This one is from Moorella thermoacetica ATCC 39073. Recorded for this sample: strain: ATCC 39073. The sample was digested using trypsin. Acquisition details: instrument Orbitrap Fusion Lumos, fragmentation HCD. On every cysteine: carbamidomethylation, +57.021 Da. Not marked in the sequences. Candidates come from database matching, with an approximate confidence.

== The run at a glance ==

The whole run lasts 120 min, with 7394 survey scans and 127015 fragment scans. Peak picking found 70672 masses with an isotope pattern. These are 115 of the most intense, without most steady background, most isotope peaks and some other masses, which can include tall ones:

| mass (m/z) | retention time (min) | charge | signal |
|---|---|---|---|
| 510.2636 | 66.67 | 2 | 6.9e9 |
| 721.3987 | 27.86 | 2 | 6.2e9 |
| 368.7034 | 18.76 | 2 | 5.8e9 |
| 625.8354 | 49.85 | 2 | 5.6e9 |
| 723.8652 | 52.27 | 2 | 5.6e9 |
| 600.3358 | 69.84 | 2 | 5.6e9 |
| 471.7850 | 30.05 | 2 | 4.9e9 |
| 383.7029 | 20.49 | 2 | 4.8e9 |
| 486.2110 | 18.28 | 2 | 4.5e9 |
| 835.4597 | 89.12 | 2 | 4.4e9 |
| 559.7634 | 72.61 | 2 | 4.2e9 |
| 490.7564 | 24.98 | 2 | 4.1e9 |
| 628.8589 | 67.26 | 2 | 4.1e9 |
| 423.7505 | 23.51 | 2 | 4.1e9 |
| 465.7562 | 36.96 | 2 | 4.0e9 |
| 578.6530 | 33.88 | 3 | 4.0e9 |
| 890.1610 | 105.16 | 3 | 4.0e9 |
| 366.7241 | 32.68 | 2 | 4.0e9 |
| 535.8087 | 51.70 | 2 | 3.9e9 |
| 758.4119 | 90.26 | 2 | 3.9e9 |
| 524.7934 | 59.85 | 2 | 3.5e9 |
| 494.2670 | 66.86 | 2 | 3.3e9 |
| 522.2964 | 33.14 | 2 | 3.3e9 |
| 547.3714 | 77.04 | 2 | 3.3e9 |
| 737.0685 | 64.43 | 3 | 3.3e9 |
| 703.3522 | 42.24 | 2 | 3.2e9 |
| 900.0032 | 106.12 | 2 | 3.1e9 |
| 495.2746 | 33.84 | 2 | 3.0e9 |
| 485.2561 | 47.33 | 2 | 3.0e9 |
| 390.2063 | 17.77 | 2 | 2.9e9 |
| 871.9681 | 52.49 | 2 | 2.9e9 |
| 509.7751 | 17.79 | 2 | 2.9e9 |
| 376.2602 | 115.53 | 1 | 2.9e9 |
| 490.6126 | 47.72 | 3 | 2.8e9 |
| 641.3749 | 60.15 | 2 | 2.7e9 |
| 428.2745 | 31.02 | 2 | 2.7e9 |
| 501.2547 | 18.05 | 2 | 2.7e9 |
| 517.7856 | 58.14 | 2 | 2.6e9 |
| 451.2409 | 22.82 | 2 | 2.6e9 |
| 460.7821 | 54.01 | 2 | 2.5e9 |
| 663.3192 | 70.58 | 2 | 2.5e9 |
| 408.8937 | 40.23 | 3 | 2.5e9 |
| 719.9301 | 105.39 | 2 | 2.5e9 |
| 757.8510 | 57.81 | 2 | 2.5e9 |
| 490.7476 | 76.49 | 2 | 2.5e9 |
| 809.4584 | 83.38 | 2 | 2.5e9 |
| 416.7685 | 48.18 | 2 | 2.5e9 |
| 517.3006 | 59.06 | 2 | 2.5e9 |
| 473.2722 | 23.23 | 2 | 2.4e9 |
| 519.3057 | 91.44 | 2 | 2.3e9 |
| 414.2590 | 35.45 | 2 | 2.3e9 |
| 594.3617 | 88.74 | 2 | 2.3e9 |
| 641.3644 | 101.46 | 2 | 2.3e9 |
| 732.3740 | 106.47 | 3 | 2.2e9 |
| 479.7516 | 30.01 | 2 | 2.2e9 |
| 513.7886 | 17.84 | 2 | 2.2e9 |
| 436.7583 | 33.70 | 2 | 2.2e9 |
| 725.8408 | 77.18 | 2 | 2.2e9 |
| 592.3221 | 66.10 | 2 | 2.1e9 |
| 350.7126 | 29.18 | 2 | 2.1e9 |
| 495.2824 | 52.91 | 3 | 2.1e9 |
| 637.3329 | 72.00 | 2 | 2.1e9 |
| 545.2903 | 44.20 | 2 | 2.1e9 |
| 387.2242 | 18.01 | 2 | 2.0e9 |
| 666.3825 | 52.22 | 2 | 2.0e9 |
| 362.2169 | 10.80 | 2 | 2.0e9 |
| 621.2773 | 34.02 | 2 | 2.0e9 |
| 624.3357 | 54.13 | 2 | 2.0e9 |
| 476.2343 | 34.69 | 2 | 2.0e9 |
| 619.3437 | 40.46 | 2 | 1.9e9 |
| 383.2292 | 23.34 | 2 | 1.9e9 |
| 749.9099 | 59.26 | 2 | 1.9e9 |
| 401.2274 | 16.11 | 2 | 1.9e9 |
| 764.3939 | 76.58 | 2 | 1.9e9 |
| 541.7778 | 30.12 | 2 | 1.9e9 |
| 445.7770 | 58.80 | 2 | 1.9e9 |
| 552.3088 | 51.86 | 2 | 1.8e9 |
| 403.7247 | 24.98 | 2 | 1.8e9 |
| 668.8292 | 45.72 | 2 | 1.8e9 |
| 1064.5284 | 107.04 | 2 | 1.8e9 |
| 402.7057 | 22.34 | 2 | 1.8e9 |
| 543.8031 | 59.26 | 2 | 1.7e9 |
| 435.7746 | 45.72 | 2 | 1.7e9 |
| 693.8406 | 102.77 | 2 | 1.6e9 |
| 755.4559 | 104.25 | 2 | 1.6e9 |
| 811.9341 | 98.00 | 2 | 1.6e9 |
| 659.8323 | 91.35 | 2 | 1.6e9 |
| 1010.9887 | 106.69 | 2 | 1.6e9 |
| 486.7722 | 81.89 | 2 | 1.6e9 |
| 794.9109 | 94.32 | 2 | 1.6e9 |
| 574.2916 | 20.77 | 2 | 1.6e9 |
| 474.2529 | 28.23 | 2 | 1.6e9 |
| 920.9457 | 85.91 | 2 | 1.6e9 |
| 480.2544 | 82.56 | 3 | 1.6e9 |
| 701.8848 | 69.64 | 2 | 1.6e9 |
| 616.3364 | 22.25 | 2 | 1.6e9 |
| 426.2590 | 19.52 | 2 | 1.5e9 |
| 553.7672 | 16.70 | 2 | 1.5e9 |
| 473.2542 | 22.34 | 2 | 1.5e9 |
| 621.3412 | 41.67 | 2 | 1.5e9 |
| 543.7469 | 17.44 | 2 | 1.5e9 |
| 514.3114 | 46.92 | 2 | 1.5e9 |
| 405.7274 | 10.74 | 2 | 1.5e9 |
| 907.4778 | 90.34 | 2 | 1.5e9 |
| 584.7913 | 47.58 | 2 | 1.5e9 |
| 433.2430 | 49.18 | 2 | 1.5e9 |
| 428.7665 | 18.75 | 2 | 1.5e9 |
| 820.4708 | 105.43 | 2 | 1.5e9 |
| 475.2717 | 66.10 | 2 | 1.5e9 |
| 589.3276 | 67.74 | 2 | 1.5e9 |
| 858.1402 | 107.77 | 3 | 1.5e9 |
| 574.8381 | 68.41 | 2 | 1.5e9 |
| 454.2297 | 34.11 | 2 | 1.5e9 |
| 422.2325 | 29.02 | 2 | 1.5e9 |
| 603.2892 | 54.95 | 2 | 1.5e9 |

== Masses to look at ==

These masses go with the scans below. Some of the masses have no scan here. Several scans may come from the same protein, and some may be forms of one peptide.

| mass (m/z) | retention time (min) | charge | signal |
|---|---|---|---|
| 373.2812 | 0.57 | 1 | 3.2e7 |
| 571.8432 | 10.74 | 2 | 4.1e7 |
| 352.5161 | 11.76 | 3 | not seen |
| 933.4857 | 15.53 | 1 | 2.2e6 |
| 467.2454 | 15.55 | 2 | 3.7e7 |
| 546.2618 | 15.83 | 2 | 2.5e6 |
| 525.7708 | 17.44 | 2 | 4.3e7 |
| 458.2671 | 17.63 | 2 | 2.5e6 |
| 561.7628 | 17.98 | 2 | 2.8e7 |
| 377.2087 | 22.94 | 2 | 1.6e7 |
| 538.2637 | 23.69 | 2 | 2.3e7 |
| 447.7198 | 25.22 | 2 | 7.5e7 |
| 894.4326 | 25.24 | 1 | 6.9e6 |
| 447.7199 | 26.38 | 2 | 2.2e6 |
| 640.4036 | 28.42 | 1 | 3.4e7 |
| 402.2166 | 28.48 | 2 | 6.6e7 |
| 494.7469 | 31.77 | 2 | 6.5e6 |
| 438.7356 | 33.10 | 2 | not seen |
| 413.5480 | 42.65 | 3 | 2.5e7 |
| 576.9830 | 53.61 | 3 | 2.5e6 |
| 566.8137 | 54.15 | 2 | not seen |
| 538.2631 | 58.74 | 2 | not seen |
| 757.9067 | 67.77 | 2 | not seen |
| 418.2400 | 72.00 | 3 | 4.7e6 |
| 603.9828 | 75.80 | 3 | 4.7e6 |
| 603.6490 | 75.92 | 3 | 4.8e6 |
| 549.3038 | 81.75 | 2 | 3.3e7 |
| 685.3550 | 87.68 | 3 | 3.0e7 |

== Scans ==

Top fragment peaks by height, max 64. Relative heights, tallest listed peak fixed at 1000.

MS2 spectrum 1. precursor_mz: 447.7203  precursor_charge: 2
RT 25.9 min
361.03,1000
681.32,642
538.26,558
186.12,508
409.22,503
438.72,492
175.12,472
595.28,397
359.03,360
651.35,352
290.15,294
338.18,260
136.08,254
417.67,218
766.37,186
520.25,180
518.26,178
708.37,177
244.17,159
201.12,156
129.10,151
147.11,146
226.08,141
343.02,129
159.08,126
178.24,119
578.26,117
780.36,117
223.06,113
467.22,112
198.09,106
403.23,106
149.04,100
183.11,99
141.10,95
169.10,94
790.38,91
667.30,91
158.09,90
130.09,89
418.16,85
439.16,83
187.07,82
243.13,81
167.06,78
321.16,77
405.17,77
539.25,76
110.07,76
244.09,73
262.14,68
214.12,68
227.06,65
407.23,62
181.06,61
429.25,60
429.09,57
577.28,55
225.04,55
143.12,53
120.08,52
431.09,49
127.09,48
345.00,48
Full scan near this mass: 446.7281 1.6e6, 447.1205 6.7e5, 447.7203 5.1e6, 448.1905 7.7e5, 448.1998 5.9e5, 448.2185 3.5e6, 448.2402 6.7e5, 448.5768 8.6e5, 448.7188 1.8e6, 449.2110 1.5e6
Labelled peaks: 175.12 y1; 338.18 y2; 409.22 y3; 538.26 y4; 651.35 y5; 766.37 y6; 244.09 b2; 158.09 y1-NH3; 321.16 y2-NH3; 520.25 y4-H2O; 226.08 b2-H2O; 227.06 b2-NH3; 539.25 b5-H2O; 136.08 imm. Y
Plausible peptides:
1. QDLEAYR (99%)
Protein: Cytoplasmic chaperone TorD (Moth_1379, Q2RIP7)

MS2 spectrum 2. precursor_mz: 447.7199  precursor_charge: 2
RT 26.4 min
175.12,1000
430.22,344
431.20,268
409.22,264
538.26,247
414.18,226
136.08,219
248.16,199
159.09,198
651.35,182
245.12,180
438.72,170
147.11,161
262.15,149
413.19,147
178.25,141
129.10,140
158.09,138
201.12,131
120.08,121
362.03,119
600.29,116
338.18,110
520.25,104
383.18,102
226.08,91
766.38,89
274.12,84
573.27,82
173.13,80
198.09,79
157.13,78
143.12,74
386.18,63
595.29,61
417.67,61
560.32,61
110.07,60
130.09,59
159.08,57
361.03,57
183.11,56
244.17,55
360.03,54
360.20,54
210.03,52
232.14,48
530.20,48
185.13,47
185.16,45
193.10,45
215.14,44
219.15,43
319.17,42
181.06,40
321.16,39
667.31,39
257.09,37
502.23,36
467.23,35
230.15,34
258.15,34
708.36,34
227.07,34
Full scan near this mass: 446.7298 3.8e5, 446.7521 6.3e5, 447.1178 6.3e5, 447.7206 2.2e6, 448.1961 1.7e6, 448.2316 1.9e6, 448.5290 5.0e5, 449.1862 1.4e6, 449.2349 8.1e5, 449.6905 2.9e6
Same precursor as scan 1 and at about the same time. The peaks in common include scan 1's y1, y2, y3, y4, y5 and y6.
Labelled peaks: 175.12 y1; 338.18 y2; 409.22 y3; 538.26 y4; 651.35 y5; 766.38 y6; 158.09 y1-NH3; 321.16 y2-NH3; 520.25 y4-H2O; 226.08 b2-H2O; 227.07 b2-NH3; 136.08 imm. Y
Plausible peptides:
1. QDLEAYR (99%)
Protein: Cytoplasmic chaperone TorD (Moth_1379, Q2RIP7)

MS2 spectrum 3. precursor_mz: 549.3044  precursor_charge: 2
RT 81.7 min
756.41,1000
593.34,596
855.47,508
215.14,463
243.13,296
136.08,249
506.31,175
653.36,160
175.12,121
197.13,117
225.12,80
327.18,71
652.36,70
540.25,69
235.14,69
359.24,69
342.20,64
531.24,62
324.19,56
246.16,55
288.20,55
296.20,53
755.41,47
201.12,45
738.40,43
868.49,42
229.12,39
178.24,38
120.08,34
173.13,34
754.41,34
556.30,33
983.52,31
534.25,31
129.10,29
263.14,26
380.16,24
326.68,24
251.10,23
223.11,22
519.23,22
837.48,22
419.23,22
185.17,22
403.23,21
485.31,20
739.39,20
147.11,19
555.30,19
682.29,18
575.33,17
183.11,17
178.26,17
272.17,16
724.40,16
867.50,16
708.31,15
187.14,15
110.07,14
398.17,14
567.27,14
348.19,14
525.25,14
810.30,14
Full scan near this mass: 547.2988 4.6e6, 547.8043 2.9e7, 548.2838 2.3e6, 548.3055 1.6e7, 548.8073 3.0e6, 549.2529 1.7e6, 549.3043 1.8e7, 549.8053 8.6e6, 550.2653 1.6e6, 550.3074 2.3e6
Labelled peaks: 175.12 y1; 246.16 y2; 359.24 y3; 506.31 y4; 593.34 y5; 756.41 y6; 855.47 y7; 243.13 b2; 342.20 b3; 575.33 y5-H2O; 419.23 y7-H2O(2+); 225.12 b2-H2O; 324.19 b3-H2O; 215.14 a2; 223.11 int YS-CO; 235.14 int VY-CO; 251.10 int YS; 263.14 int VY; 348.19 int SFL; 380.16 int YSF-H2O; 398.17 int YSF; 120.08 imm. F; 136.08 imm. Y
Plausible peptides:
1. ELVYSFLAR (99%)
Protein: Cytoplasmic chaperone TorD (Moth_1379, Q2RIP7)

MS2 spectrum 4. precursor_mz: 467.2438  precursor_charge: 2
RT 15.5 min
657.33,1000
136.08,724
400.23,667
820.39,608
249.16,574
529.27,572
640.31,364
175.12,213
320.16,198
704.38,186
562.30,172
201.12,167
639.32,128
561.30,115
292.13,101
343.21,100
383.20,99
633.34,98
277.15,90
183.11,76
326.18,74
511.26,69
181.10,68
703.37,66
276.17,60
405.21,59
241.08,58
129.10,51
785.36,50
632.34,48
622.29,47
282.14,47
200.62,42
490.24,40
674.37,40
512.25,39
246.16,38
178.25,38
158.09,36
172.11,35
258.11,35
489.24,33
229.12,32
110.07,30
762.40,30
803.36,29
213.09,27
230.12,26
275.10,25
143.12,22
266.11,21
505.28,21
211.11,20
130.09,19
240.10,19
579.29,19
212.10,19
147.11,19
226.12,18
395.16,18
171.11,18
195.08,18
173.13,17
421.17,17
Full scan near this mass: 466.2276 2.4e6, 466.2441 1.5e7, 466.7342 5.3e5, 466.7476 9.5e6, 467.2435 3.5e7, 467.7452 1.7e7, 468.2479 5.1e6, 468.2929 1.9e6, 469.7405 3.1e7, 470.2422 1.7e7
Labelled peaks: 175.12 y1; 246.16 y2; 343.21 y3; 400.23 y4; 200.62 y4(2+); 529.27 y5; 657.33 y6; 820.39 y7; 277.15 b2; 405.21 b3; 158.09 y1-NH3; 326.18 y3-NH3; 383.20 y4-NH3; 511.26 y5-H2O; 512.25 y5-NH3; 639.32 y6-H2O; 640.31 y6-NH3; 320.16 y6-H2O(2+); 803.36 y7-NH3; 249.16 a2; 226.12 int GPA; 240.10 int QE-H2O; 258.11 int QE; 292.13 int YQ; 421.17 int YQE; 136.08 imm. Y
Plausible peptides:
1. IYQEGPAR (99%)
Protein: Cytoplasmic chaperone TorD (Moth_1379, Q2RIP7)

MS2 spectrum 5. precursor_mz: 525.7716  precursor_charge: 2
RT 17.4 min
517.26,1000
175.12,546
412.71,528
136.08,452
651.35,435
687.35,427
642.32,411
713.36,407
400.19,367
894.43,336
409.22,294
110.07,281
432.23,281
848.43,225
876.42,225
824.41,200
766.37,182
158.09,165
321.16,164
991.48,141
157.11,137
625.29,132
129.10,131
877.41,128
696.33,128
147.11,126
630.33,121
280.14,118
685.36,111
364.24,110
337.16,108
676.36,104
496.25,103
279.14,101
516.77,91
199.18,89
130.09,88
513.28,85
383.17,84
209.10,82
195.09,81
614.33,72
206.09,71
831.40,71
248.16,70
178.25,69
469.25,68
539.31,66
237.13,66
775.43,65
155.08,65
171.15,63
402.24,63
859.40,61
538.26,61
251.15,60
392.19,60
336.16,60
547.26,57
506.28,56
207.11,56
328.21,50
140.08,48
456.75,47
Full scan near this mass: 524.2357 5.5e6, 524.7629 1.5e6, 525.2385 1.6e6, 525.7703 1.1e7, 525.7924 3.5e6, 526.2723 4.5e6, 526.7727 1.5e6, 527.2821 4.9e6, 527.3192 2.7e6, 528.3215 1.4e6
Against scan 1, this peptide measures about 156.10 Da heavier. Shared peaks include that scan's y1, y3, y4, y5 and y6. Shifted by that mass: scan 1's b2 to 400.19 (b3 here).
Labelled peaks: 175.12 y1; 409.22 y3; 538.26 y4; 651.35 y5; 766.37 y6; 894.43 y7; 400.19 b3; 513.28 b4; 642.32 b5; 713.36 b6; 876.42 b7; 157.11 y1-H2O; 158.09 y1-NH3; 321.16 y2-NH3; 392.19 y3-NH3; 877.41 y7-NH3; 383.17 b3-NH3; 496.25 b4-NH3; 625.29 b5-NH3; 696.33 b6-NH3; 859.40 b7-NH3; 614.33 a5; 685.36 a6; 848.43 a7; 516.77 p-H2O(2+); 517.26 p-NH3(2+); 136.08 imm. Y
Plausible peptides:
1. RQDLEAYR (99%)
Protein: Cytoplasmic chaperone TorD (Moth_1379, Q2RIP7)

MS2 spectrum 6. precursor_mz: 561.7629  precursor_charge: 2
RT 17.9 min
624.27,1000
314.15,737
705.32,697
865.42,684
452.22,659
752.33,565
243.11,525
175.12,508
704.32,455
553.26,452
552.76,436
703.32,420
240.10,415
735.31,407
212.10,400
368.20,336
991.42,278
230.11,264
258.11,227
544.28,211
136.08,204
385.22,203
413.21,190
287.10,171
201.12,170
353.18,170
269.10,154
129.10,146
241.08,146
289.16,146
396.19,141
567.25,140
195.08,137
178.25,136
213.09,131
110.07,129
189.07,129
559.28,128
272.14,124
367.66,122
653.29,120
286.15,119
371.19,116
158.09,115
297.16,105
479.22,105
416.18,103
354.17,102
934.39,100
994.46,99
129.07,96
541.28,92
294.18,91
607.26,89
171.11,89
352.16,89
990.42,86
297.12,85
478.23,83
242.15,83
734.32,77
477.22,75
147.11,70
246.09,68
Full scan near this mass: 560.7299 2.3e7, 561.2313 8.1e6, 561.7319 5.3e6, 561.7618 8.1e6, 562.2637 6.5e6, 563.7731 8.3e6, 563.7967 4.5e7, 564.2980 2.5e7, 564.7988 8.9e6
Labelled peaks: 175.12 y1; 289.16 y2; 452.22 y3; 567.25 y4; 624.27 y5; 752.33 y6; 865.42 y7; 994.46 y8; 258.11 b2; 371.19 b3; 158.09 y1-NH3; 272.14 y2-NH3; 734.32 y6-H2O; 735.31 y6-NH3; 367.66 y6-H2O(2+); 240.10 b2-H2O; 241.08 b2-NH3; 354.17 b3-NH3; 653.29 b6-H2O; 230.11 a2; 552.76 p-H2O(2+); 242.15 int LQ; 136.08 imm. Y; 553.26 p-H2O(2+) 13C
Plausible peptides:
1. QELQGDYNR (99%)
Protein: Cytoplasmic chaperone TorD (Moth_1379, Q2RIP7)

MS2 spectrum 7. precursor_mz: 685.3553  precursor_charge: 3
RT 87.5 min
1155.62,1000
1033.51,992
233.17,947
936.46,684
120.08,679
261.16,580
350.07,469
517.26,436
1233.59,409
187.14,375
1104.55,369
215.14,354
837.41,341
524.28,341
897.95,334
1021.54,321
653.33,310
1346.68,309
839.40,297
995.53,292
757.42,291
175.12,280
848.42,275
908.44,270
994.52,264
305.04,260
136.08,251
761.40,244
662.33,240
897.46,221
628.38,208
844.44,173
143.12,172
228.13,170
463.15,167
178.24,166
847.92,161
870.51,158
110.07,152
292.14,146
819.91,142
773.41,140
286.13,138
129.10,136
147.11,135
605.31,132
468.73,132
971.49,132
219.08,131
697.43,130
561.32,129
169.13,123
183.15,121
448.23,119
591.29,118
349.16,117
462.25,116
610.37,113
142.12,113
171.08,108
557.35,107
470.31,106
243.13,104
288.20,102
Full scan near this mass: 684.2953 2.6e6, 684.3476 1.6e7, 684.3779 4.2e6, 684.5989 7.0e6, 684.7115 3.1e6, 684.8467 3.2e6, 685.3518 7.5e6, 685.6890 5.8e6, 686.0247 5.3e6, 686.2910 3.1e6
Labelled peaks: 175.12 y1; 524.28 y4; 653.33 y5; 839.40 y6; 936.46 y7; 468.73 y7(2+); 1033.51 y8; 517.26 y8(2+); 1104.55 y9; 1233.59 y10; 1346.68 y11; 847.92 y15(2+); 897.46 y16(2+); 261.16 b2; 1021.54 b10; 233.17 a2; 215.14 int LE-CO; 243.13 int LE; 292.14 int PGH; 349.16 int GPGH; 605.31 int PGHLEA; 110.07 imm. H; 120.08 imm. F; 136.08 imm. Y; 848.42 y15(2+) 13C; 897.95 y16(2+) 13C
Plausible peptides:
1. LFVGPGHLEAPPWESVYR (99%)
Protein: Cytoplasmic chaperone TorD (Moth_1379, Q2RIP7)

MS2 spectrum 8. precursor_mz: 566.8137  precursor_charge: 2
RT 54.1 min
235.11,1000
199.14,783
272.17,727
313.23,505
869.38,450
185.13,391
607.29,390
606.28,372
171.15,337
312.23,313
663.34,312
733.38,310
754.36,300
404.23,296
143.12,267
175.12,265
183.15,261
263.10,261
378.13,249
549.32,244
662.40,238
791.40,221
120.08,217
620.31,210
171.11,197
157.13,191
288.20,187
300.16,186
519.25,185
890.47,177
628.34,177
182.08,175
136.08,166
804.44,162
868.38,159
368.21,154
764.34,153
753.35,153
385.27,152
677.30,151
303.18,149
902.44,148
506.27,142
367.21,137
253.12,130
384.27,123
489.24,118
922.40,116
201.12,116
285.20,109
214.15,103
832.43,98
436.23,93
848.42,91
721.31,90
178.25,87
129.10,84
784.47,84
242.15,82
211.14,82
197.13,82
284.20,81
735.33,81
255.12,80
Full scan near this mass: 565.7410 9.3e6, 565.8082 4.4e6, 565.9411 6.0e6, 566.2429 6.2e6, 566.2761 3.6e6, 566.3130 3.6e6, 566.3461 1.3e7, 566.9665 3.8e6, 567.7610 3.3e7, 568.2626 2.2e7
Labelled peaks: no ion series assigned
Plausible peptides: unknown
Several fragments fit a peptide of similar m/z: IHGGAIIISASGMADAGR, 3+, precursor 566.29. Ions: 175.12 y1; 303.18 y3; 436.23 b5; 489.24 y5; 549.32 b6; 662.40 b7; 677.30 y7; 764.34 y8; 922.40 y10

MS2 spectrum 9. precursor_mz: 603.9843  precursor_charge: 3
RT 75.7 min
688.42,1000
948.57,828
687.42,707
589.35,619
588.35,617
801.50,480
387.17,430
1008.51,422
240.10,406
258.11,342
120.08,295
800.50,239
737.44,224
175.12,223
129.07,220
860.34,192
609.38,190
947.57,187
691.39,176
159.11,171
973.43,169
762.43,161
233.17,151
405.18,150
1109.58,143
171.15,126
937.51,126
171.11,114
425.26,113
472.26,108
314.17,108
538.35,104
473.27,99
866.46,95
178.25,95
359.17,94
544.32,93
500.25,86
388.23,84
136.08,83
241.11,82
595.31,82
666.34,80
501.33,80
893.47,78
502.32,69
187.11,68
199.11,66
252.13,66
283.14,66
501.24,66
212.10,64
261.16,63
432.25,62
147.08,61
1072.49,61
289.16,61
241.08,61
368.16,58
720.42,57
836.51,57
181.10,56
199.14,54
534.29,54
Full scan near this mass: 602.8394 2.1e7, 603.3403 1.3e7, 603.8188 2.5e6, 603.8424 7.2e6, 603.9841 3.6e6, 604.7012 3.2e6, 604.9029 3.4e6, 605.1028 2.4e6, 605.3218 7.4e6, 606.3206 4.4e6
Labelled peaks: 175.12 y1; 425.26 y3; 538.35 y4; 609.38 y5; 737.44 y6; 836.51 y7; 187.11 b2; 860.34 b7; 973.43 b8; 1072.49 b9; 261.16 y4-NH3(2+); 720.42 y6-NH3; 159.11 a2; 136.08 imm. Y
Plausible peptides:
1. SVDEHYEIVQALLHR selected as M+1 (90%)
Protein: Transcriptional regulator, GntR family (Moth_1310, Q2RIW6)

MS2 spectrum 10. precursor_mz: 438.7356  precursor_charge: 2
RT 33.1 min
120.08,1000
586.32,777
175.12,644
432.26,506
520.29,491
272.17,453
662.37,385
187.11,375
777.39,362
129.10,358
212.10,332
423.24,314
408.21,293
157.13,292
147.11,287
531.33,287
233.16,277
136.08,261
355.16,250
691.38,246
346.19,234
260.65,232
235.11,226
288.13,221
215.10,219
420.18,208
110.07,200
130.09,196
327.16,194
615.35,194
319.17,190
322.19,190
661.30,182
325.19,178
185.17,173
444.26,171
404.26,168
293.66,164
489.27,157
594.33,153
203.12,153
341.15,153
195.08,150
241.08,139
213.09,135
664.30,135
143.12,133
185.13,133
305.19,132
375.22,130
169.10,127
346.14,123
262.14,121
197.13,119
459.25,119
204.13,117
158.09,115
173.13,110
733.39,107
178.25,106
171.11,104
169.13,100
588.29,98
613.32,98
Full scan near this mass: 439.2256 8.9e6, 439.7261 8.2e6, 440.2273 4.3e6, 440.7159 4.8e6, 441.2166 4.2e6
Labelled peaks: 175.12 y1; 319.17 y3; 432.26 y4; 531.33 y5; 662.37 y6; 777.39 y7; 215.10 b2; 346.14 b3; 158.09 y1-NH3; 187.11 a2
Plausible peptides:
1. VDMVIGSR (99%)
Protein: Glycosyl transferase, family 2 (Moth_2228, Q2RGC4)
Likely interfering peptide: GSFPNIDK, 2+, precursor 439.22. Ions: 147.11 y1; 262.14 y2; 375.22 y3; 489.27 y4; 586.32 y5; 733.39 y6

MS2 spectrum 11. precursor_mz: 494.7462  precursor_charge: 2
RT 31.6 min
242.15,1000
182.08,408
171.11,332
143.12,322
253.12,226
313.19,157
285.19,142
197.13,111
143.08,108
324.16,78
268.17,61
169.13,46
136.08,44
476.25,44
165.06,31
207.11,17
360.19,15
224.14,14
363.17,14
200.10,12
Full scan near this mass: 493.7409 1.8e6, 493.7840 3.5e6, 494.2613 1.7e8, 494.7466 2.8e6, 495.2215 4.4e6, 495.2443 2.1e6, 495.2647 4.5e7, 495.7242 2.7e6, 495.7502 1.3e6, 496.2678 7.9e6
Labelled peaks: no ion series assigned
Plausible peptides:
1. EQVEAAWR (30%)
Protein: Transcriptional regulator, GntR family (Moth_1310, Q2RIW6), if the peptide is right

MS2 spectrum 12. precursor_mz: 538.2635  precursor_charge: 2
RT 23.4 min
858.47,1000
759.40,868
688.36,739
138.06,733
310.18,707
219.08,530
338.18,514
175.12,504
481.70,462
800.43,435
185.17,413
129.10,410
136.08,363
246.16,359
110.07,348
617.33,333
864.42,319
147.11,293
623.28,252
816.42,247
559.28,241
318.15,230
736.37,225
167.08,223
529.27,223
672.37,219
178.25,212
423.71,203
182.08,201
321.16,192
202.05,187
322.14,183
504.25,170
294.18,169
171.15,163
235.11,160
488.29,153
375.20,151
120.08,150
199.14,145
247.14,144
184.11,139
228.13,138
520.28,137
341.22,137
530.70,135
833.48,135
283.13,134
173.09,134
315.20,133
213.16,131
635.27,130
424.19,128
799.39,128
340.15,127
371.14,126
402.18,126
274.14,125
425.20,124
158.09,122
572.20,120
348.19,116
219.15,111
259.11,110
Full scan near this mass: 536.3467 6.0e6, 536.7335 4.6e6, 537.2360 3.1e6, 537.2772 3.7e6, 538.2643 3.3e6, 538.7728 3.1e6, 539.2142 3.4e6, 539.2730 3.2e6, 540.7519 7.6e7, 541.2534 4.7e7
Labelled peaks: 175.12 y1; 246.16 y2; 375.20 y3; 688.36 y6; 816.42 y7; 158.09 y1-NH3; 799.39 y7-NH3; 371.14 b3-NH3
Plausible peptides:
1. QMQAELEAR (99%)
Protein: Cytoplasmic chaperone TorD (Moth_1379, Q2RIP7)
Likely interfering peptide: IVQIAM(ox)ETR, 2+, precursor 538.79. Ions: 213.16 b2; 341.22 b3; 623.28 y5; 736.37 y6; 864.42 y7

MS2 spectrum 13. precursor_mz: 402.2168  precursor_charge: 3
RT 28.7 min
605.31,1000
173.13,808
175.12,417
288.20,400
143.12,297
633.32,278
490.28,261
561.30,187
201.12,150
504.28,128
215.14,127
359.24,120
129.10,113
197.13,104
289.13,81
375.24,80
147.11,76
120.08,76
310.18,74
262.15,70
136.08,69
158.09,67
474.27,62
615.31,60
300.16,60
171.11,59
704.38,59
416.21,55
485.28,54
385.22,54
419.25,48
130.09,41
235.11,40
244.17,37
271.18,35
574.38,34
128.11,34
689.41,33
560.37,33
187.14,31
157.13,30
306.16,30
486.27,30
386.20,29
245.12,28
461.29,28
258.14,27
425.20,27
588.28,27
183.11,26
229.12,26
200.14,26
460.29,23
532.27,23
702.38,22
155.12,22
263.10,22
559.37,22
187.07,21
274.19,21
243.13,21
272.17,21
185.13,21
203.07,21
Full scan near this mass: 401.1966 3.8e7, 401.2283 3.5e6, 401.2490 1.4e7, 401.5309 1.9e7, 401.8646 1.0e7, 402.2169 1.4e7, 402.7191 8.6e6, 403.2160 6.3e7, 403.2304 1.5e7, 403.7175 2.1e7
Labelled peaks: no ion series assigned
Plausible peptides: unidentified

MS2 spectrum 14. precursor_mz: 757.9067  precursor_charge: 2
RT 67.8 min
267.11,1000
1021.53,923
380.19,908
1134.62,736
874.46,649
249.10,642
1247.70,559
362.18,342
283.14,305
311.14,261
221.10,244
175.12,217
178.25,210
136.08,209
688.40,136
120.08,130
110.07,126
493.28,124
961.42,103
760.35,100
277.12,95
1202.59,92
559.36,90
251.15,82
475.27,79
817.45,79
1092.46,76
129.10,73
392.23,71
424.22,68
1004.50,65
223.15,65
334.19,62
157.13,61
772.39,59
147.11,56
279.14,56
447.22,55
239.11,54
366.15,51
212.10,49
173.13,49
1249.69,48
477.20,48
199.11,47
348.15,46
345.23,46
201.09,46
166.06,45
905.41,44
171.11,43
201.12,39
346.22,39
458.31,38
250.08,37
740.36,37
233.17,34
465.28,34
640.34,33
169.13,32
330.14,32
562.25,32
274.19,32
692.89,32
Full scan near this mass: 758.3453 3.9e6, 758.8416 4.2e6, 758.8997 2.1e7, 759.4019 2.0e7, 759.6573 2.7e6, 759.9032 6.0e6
Labelled peaks: 175.12 y1; 274.19 y2; 345.23 y3; 458.31 y4; 559.36 y5; 688.40 y6; 817.45 y7; 874.46 y8; 1021.53 y9; 1134.62 y10; 1247.70 y11; 692.89 y12(2+); 267.11 b2; 380.19 b3; 493.28 b4; 640.34 b5; 1004.50 y9-NH3; 249.10 b2-H2O; 362.18 b3-H2O; 475.27 b4-H2O; 239.11 a2; 465.28 a4; 171.11 int AV; 223.15 int HL-CO; 251.15 int HL; 110.07 imm. H; 120.08 imm. F
Plausible peptides:
1. EHLLFGEETLAVR selected as M+1 (99%)
Protein: Cytoplasmic chaperone TorD (Moth_1379, Q2RIP7)

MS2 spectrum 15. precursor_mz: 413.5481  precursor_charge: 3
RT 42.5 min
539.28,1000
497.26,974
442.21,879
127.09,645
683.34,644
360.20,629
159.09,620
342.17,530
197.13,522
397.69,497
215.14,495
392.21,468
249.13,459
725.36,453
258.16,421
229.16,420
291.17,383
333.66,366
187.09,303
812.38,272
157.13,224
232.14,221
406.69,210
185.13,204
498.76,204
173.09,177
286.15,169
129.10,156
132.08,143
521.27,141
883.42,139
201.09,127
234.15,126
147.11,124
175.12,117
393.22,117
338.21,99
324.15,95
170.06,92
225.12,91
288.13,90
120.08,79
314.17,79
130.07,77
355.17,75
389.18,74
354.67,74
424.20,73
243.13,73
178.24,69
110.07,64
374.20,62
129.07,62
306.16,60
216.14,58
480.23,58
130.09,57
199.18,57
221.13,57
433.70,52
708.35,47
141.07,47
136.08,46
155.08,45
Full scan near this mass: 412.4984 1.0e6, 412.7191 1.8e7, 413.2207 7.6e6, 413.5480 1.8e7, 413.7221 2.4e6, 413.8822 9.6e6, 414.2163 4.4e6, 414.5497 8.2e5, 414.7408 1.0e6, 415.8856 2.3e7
Labelled peaks: 175.12 y1; 232.14 y2; 360.20 y3; 497.26 y4; 249.13 y4(2+); 683.34 y5; 342.17 y5(2+); 812.38 y6; 406.69 y6(2+); 883.42 y7; 442.21 y7(2+); 498.76 y8(2+); 243.13 b2; 480.23 y4-NH3; 333.66 y5-NH3(2+); 397.69 y6-H2O(2+); 433.70 y7-NH3(2+); 225.12 b2-H2O; 338.21 b3-H2O; 215.14 a2; 157.13 int LA-CO; 173.09 int AE-CO; 185.13 int LA; 201.09 int AE; 314.17 int LAE; 324.15 int WH; 110.07 imm. H; 159.09 imm. W
Plausible peptides:
1. ELLAEWHQGR (99%)
Protein: Cytoplasmic chaperone TorD (Moth_1379, Q2RIP7)
Likely interfering peptide: VWFTGSK, 2+, precursor 412.72. Ions: 147.11 y1; 234.15 y2; 286.15 b2; 291.17 y3; 392.21 y4; 539.28 y5; 725.36 y6

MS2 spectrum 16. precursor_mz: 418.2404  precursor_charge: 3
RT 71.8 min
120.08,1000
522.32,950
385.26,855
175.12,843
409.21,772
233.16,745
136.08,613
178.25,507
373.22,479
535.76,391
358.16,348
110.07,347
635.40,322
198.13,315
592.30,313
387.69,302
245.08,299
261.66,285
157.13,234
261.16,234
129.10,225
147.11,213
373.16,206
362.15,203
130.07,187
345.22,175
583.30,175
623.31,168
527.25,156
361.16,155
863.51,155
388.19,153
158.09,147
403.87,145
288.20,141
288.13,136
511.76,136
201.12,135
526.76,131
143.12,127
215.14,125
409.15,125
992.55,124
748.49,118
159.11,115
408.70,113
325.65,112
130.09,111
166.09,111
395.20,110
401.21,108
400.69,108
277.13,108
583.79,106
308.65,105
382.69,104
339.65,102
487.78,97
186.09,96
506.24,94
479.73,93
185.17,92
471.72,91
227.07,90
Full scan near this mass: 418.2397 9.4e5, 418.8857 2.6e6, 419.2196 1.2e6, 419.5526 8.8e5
Labelled peaks: 175.12 y1; 288.20 y2; 385.26 y3; 522.32 y4; 261.66 y4(2+); 635.40 y5; 748.49 y6; 863.51 y7; 992.55 y8; 261.16 b2; 158.09 y1-NH3; 487.78 y8-H2O(2+); 233.16 a2; 358.16 int IED; 110.07 imm. H; 120.08 imm. F
Plausible peptides:
1. FIEDLIHPLR (99%)
Protein: Glycosyl transferase, family 2 (Moth_2228, Q2RGC4)

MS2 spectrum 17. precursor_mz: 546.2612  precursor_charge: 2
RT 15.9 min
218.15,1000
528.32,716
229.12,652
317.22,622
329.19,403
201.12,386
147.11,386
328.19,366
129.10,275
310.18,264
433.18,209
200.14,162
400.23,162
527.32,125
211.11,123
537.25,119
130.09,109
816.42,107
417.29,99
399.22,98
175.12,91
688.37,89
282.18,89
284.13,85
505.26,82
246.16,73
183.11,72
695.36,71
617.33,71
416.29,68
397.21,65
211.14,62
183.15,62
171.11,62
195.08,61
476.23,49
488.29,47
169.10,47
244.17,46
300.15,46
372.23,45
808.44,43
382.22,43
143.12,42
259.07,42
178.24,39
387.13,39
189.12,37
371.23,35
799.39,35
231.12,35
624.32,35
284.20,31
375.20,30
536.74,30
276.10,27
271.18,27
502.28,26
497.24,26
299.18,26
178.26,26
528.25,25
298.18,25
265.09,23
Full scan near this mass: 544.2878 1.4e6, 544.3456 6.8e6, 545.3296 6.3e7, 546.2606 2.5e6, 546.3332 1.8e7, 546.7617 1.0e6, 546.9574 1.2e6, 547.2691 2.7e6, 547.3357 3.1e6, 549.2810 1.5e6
Against scan 12, the neutral mass is about 16.00 Da heavier. The peaks in common include that scan's y1, y2, y3, y6 and y7.
Labelled peaks: 175.12 y1; 246.16 y2; 375.20 y3; 488.29 y4; 617.33 y5; 688.37 y6; 816.42 y7; 276.10 b2; 799.39 y7-NH3; 259.07 b2-NH3; 387.13 b3-NH3; 537.25 p-H2O(2+)
Plausible peptides:
1. QM(ox)QAELEAR (90%)
Protein: Cytoplasmic chaperone TorD (Moth_1379, Q2RIP7)

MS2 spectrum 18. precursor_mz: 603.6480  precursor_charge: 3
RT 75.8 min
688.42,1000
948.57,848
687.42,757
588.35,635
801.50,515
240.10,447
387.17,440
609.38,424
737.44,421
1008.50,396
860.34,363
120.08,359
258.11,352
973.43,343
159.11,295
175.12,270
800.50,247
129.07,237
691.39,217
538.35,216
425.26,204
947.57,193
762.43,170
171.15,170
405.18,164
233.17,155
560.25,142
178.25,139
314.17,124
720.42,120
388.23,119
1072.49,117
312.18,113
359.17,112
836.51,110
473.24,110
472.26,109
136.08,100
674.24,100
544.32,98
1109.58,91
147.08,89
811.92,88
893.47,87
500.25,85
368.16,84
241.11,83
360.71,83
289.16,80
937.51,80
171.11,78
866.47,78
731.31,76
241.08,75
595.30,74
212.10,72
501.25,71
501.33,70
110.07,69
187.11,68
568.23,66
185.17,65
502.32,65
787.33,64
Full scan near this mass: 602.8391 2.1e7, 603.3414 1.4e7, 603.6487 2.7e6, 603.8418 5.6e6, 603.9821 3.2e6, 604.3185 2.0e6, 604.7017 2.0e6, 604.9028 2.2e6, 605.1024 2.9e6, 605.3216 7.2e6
Labelled peaks: 175.12 y1; 312.18 y2; 425.26 y3; 538.35 y4; 609.38 y5; 737.44 y6; 836.51 y7; 811.92 y13(2+); 187.11 b2; 568.23 b5; 731.31 b6; 860.34 b7; 973.43 b8; 1072.49 b9; 720.42 y6-NH3; 360.71 y6-NH3(2+); 159.11 a2; 110.07 imm. H; 136.08 imm. Y
Plausible peptides:
1. SVDEHYEIVQALLHR (99%)
Protein: Transcriptional regulator, GntR family (Moth_1310, Q2RIW6)
Likely interfering peptide: EQFIVSLVNR, 2+, precursor 602.84. Ions: 258.11 b2; 289.16 y2; 388.23 y3; 405.18 b3; 588.35 y5; 687.42 y6; 800.50 y7; 947.57 y8

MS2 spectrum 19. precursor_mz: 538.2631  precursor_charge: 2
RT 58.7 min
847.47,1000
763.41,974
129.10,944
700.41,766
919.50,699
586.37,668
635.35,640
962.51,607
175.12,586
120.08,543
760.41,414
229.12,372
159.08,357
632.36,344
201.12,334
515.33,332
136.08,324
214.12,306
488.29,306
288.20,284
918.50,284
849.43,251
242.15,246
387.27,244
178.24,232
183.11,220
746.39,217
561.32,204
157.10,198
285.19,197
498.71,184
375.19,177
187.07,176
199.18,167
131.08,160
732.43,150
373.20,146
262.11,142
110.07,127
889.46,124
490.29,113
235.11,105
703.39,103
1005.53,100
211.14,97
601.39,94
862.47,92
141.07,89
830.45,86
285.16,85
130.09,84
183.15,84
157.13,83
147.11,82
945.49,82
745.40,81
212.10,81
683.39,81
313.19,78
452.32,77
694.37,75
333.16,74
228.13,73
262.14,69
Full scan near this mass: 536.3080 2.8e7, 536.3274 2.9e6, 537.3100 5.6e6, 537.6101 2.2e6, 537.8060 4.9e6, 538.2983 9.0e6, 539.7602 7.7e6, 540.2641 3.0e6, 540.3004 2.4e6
Labelled peaks: 175.12 y1; 288.20 y2; 490.29 y4; 561.32 y5; 632.36 y6; 703.39 y7; 760.41 y8; 889.46 y9; 187.07 b2; 159.08 a2
Plausible peptides:
1. DAEGAAAAMLR (99%)
Protein: Transcriptional regulator, GntR family (Moth_1310, Q2RIW6)
Likely interfering peptide: LDFNAQVIR, 2+, precursor 538.30. Ions: 229.12 b2; 387.27 y3; 515.33 y4; 586.37 y5; 700.41 y6; 847.47 y7; 962.51 y8

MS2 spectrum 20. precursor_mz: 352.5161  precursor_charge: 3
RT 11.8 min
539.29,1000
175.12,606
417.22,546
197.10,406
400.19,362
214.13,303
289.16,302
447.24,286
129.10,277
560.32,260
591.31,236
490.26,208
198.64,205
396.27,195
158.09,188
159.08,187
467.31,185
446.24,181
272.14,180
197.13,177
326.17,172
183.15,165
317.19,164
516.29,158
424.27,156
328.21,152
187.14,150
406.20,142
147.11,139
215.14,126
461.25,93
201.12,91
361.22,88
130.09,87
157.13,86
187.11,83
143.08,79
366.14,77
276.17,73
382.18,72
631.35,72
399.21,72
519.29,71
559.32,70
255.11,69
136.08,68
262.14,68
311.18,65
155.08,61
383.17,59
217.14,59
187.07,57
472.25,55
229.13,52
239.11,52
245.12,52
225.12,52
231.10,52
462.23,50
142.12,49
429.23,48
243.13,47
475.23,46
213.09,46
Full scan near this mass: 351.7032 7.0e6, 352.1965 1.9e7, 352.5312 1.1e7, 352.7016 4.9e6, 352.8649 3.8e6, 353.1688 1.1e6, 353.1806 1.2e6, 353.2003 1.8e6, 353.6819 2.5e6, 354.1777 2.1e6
Labelled peaks: no ion series assigned
Plausible peptides: no peptide assigned

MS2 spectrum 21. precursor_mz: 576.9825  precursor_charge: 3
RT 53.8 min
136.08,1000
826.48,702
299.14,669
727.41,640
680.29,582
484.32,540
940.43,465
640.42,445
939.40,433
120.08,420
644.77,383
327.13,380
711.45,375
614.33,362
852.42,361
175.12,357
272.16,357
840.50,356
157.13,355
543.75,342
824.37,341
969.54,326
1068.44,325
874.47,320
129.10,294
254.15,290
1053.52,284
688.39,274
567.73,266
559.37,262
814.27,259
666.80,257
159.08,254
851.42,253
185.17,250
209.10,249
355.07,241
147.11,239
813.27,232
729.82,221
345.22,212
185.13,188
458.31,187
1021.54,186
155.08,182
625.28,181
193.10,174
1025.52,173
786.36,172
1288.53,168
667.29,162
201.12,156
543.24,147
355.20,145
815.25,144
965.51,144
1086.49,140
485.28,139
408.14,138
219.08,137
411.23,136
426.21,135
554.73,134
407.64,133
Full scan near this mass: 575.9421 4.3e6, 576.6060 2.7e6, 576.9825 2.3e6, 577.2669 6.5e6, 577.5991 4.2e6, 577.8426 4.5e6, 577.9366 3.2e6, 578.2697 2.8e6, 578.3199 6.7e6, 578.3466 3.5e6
Labelled peaks: 175.12 y1; 345.22 y3; 458.31 y4; 559.37 y5; 688.39 y6; 874.47 y8; 1021.54 y9; 120.08 imm. F
Plausible peptides:
1. SKEHLLFGEETLAVR (90%)
Protein: Cytoplasmic chaperone TorD (Moth_1379, Q2RIP7)

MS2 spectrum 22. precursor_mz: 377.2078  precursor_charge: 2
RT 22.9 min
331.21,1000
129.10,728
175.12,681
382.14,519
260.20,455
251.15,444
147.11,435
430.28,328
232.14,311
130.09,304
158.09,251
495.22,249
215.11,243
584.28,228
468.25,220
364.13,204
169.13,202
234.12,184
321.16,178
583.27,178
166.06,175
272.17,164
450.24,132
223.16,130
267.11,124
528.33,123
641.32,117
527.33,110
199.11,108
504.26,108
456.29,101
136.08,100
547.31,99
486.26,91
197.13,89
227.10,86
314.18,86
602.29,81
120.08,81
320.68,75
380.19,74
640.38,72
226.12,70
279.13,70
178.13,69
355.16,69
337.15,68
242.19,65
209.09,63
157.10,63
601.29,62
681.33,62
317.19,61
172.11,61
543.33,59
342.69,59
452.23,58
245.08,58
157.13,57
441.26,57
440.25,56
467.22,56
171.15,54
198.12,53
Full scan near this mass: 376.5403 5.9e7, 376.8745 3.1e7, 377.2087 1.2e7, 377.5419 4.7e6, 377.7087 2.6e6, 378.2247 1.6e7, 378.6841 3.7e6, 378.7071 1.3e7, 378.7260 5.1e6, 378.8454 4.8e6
Labelled peaks: no ion series assigned
Plausible peptides: no reliable match

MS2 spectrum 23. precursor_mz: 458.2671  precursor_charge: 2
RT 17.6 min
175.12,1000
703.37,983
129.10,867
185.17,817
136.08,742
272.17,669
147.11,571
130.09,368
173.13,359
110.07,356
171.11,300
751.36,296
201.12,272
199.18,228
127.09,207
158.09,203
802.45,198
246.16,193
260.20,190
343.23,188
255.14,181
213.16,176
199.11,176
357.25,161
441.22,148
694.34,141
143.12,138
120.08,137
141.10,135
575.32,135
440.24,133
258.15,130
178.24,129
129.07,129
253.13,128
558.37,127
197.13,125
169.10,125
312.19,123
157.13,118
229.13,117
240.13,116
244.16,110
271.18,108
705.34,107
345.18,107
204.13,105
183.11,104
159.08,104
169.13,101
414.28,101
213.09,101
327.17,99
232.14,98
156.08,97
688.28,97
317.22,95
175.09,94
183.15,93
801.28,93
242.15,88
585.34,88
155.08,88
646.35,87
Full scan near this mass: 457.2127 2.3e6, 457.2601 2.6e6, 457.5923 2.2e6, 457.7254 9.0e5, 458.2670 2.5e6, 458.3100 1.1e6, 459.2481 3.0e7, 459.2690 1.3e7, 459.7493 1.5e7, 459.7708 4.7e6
Labelled peaks: 147.11 y1; 260.20 y2; 317.22 y3; 646.35 y7; 703.37 y8; 802.45 y9; 213.16 b2; 129.10 y1-H2O; 130.09 y1-NH3; 185.17 a2; 240.13 int SGL-H2O; 258.15 int SGL
Plausible peptides:
1. LVGAGNSGLK (99%)
Protein: Transcriptional regulator, AbrB family (Moth_0687, Q2RKN2)

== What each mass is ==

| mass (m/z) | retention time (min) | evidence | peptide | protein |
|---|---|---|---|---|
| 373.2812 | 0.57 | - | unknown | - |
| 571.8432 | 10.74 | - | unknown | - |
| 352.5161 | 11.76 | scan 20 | unknown | - |
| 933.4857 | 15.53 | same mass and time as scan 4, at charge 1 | IYQEGPAR | Cytoplasmic chaperone TorD (Q2RIP7) |
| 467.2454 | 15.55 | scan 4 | IYQEGPAR | Cytoplasmic chaperone TorD (Q2RIP7) |
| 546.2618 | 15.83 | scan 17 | QM(ox)QAELEAR | Cytoplasmic chaperone TorD (Q2RIP7) |
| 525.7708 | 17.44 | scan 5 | RQDLEAYR | Cytoplasmic chaperone TorD (Q2RIP7) |
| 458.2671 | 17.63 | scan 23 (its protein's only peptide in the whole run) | LVGAGNSGLK | Transcriptional regulator, AbrB family (Q2RKN2) (rests on one peptide) |
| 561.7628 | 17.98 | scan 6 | QELQGDYNR | Cytoplasmic chaperone TorD (Q2RIP7) |
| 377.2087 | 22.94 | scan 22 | unknown | - |
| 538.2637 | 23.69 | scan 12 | QMQAELEAR | Cytoplasmic chaperone TorD (Q2RIP7) |
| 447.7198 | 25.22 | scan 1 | QDLEAYR | Cytoplasmic chaperone TorD (Q2RIP7) |
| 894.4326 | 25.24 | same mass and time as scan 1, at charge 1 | QDLEAYR | Cytoplasmic chaperone TorD (Q2RIP7) |
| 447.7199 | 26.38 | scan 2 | QDLEAYR | Cytoplasmic chaperone TorD (Q2RIP7) |
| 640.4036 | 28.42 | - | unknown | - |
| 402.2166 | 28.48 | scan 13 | unknown | - |
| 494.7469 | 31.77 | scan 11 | EQVEAAWR (only a guess) | Transcriptional regulator, GntR family (Q2RIW6), if the peptide is right |
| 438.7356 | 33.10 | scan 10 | VDMVIGSR | Glycosyl transferase, family 2 (Q2RGC4) |
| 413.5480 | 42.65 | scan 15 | ELLAEWHQGR | Cytoplasmic chaperone TorD (Q2RIP7) |
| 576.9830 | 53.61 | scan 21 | SKEHLLFGEETLAVR | Cytoplasmic chaperone TorD (Q2RIP7) |
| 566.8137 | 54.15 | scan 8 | unknown | - |
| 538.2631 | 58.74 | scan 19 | DAEGAAAAMLR | Transcriptional regulator, GntR family (Q2RIW6) |
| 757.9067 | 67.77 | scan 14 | EHLLFGEETLAVR selected as M+1 | Cytoplasmic chaperone TorD (Q2RIP7) |
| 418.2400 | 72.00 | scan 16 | FIEDLIHPLR | Glycosyl transferase, family 2 (Q2RGC4) |
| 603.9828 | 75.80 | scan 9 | SVDEHYEIVQALLHR selected as M+1 | Transcriptional regulator, GntR family (Q2RIW6) |
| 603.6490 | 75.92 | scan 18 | SVDEHYEIVQALLHR | Transcriptional regulator, GntR family (Q2RIW6) |
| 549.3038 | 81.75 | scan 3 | ELVYSFLAR | Cytoplasmic chaperone TorD (Q2RIP7) |
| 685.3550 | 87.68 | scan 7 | LFVGPGHLEAPPWESVYR | Cytoplasmic chaperone TorD (Q2RIP7) |

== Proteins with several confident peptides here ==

- Scans 1, 2, 3, 4, 5, 6, 7, 12, 14, 15, 17 and 21: 10 peptides of Cytoplasmic chaperone TorD (Moth_1379, Q2RIP7). These scans cover residues 4-30 and 60-118 of its 226 residues.
- Scans 9, 18 and 19: 2 peptides of Transcriptional regulator, GntR family (Moth_1310, Q2RIW6). These scans cover residues 208-233 of its 249 residues. Scan 11 may belong here too.
- Scans 10 and 16: 2 peptides of Glycosyl transferase, family 2 (Moth_2228, Q2RGC4). These scans cover residues 96-105 and 109-116 of its 229 residues.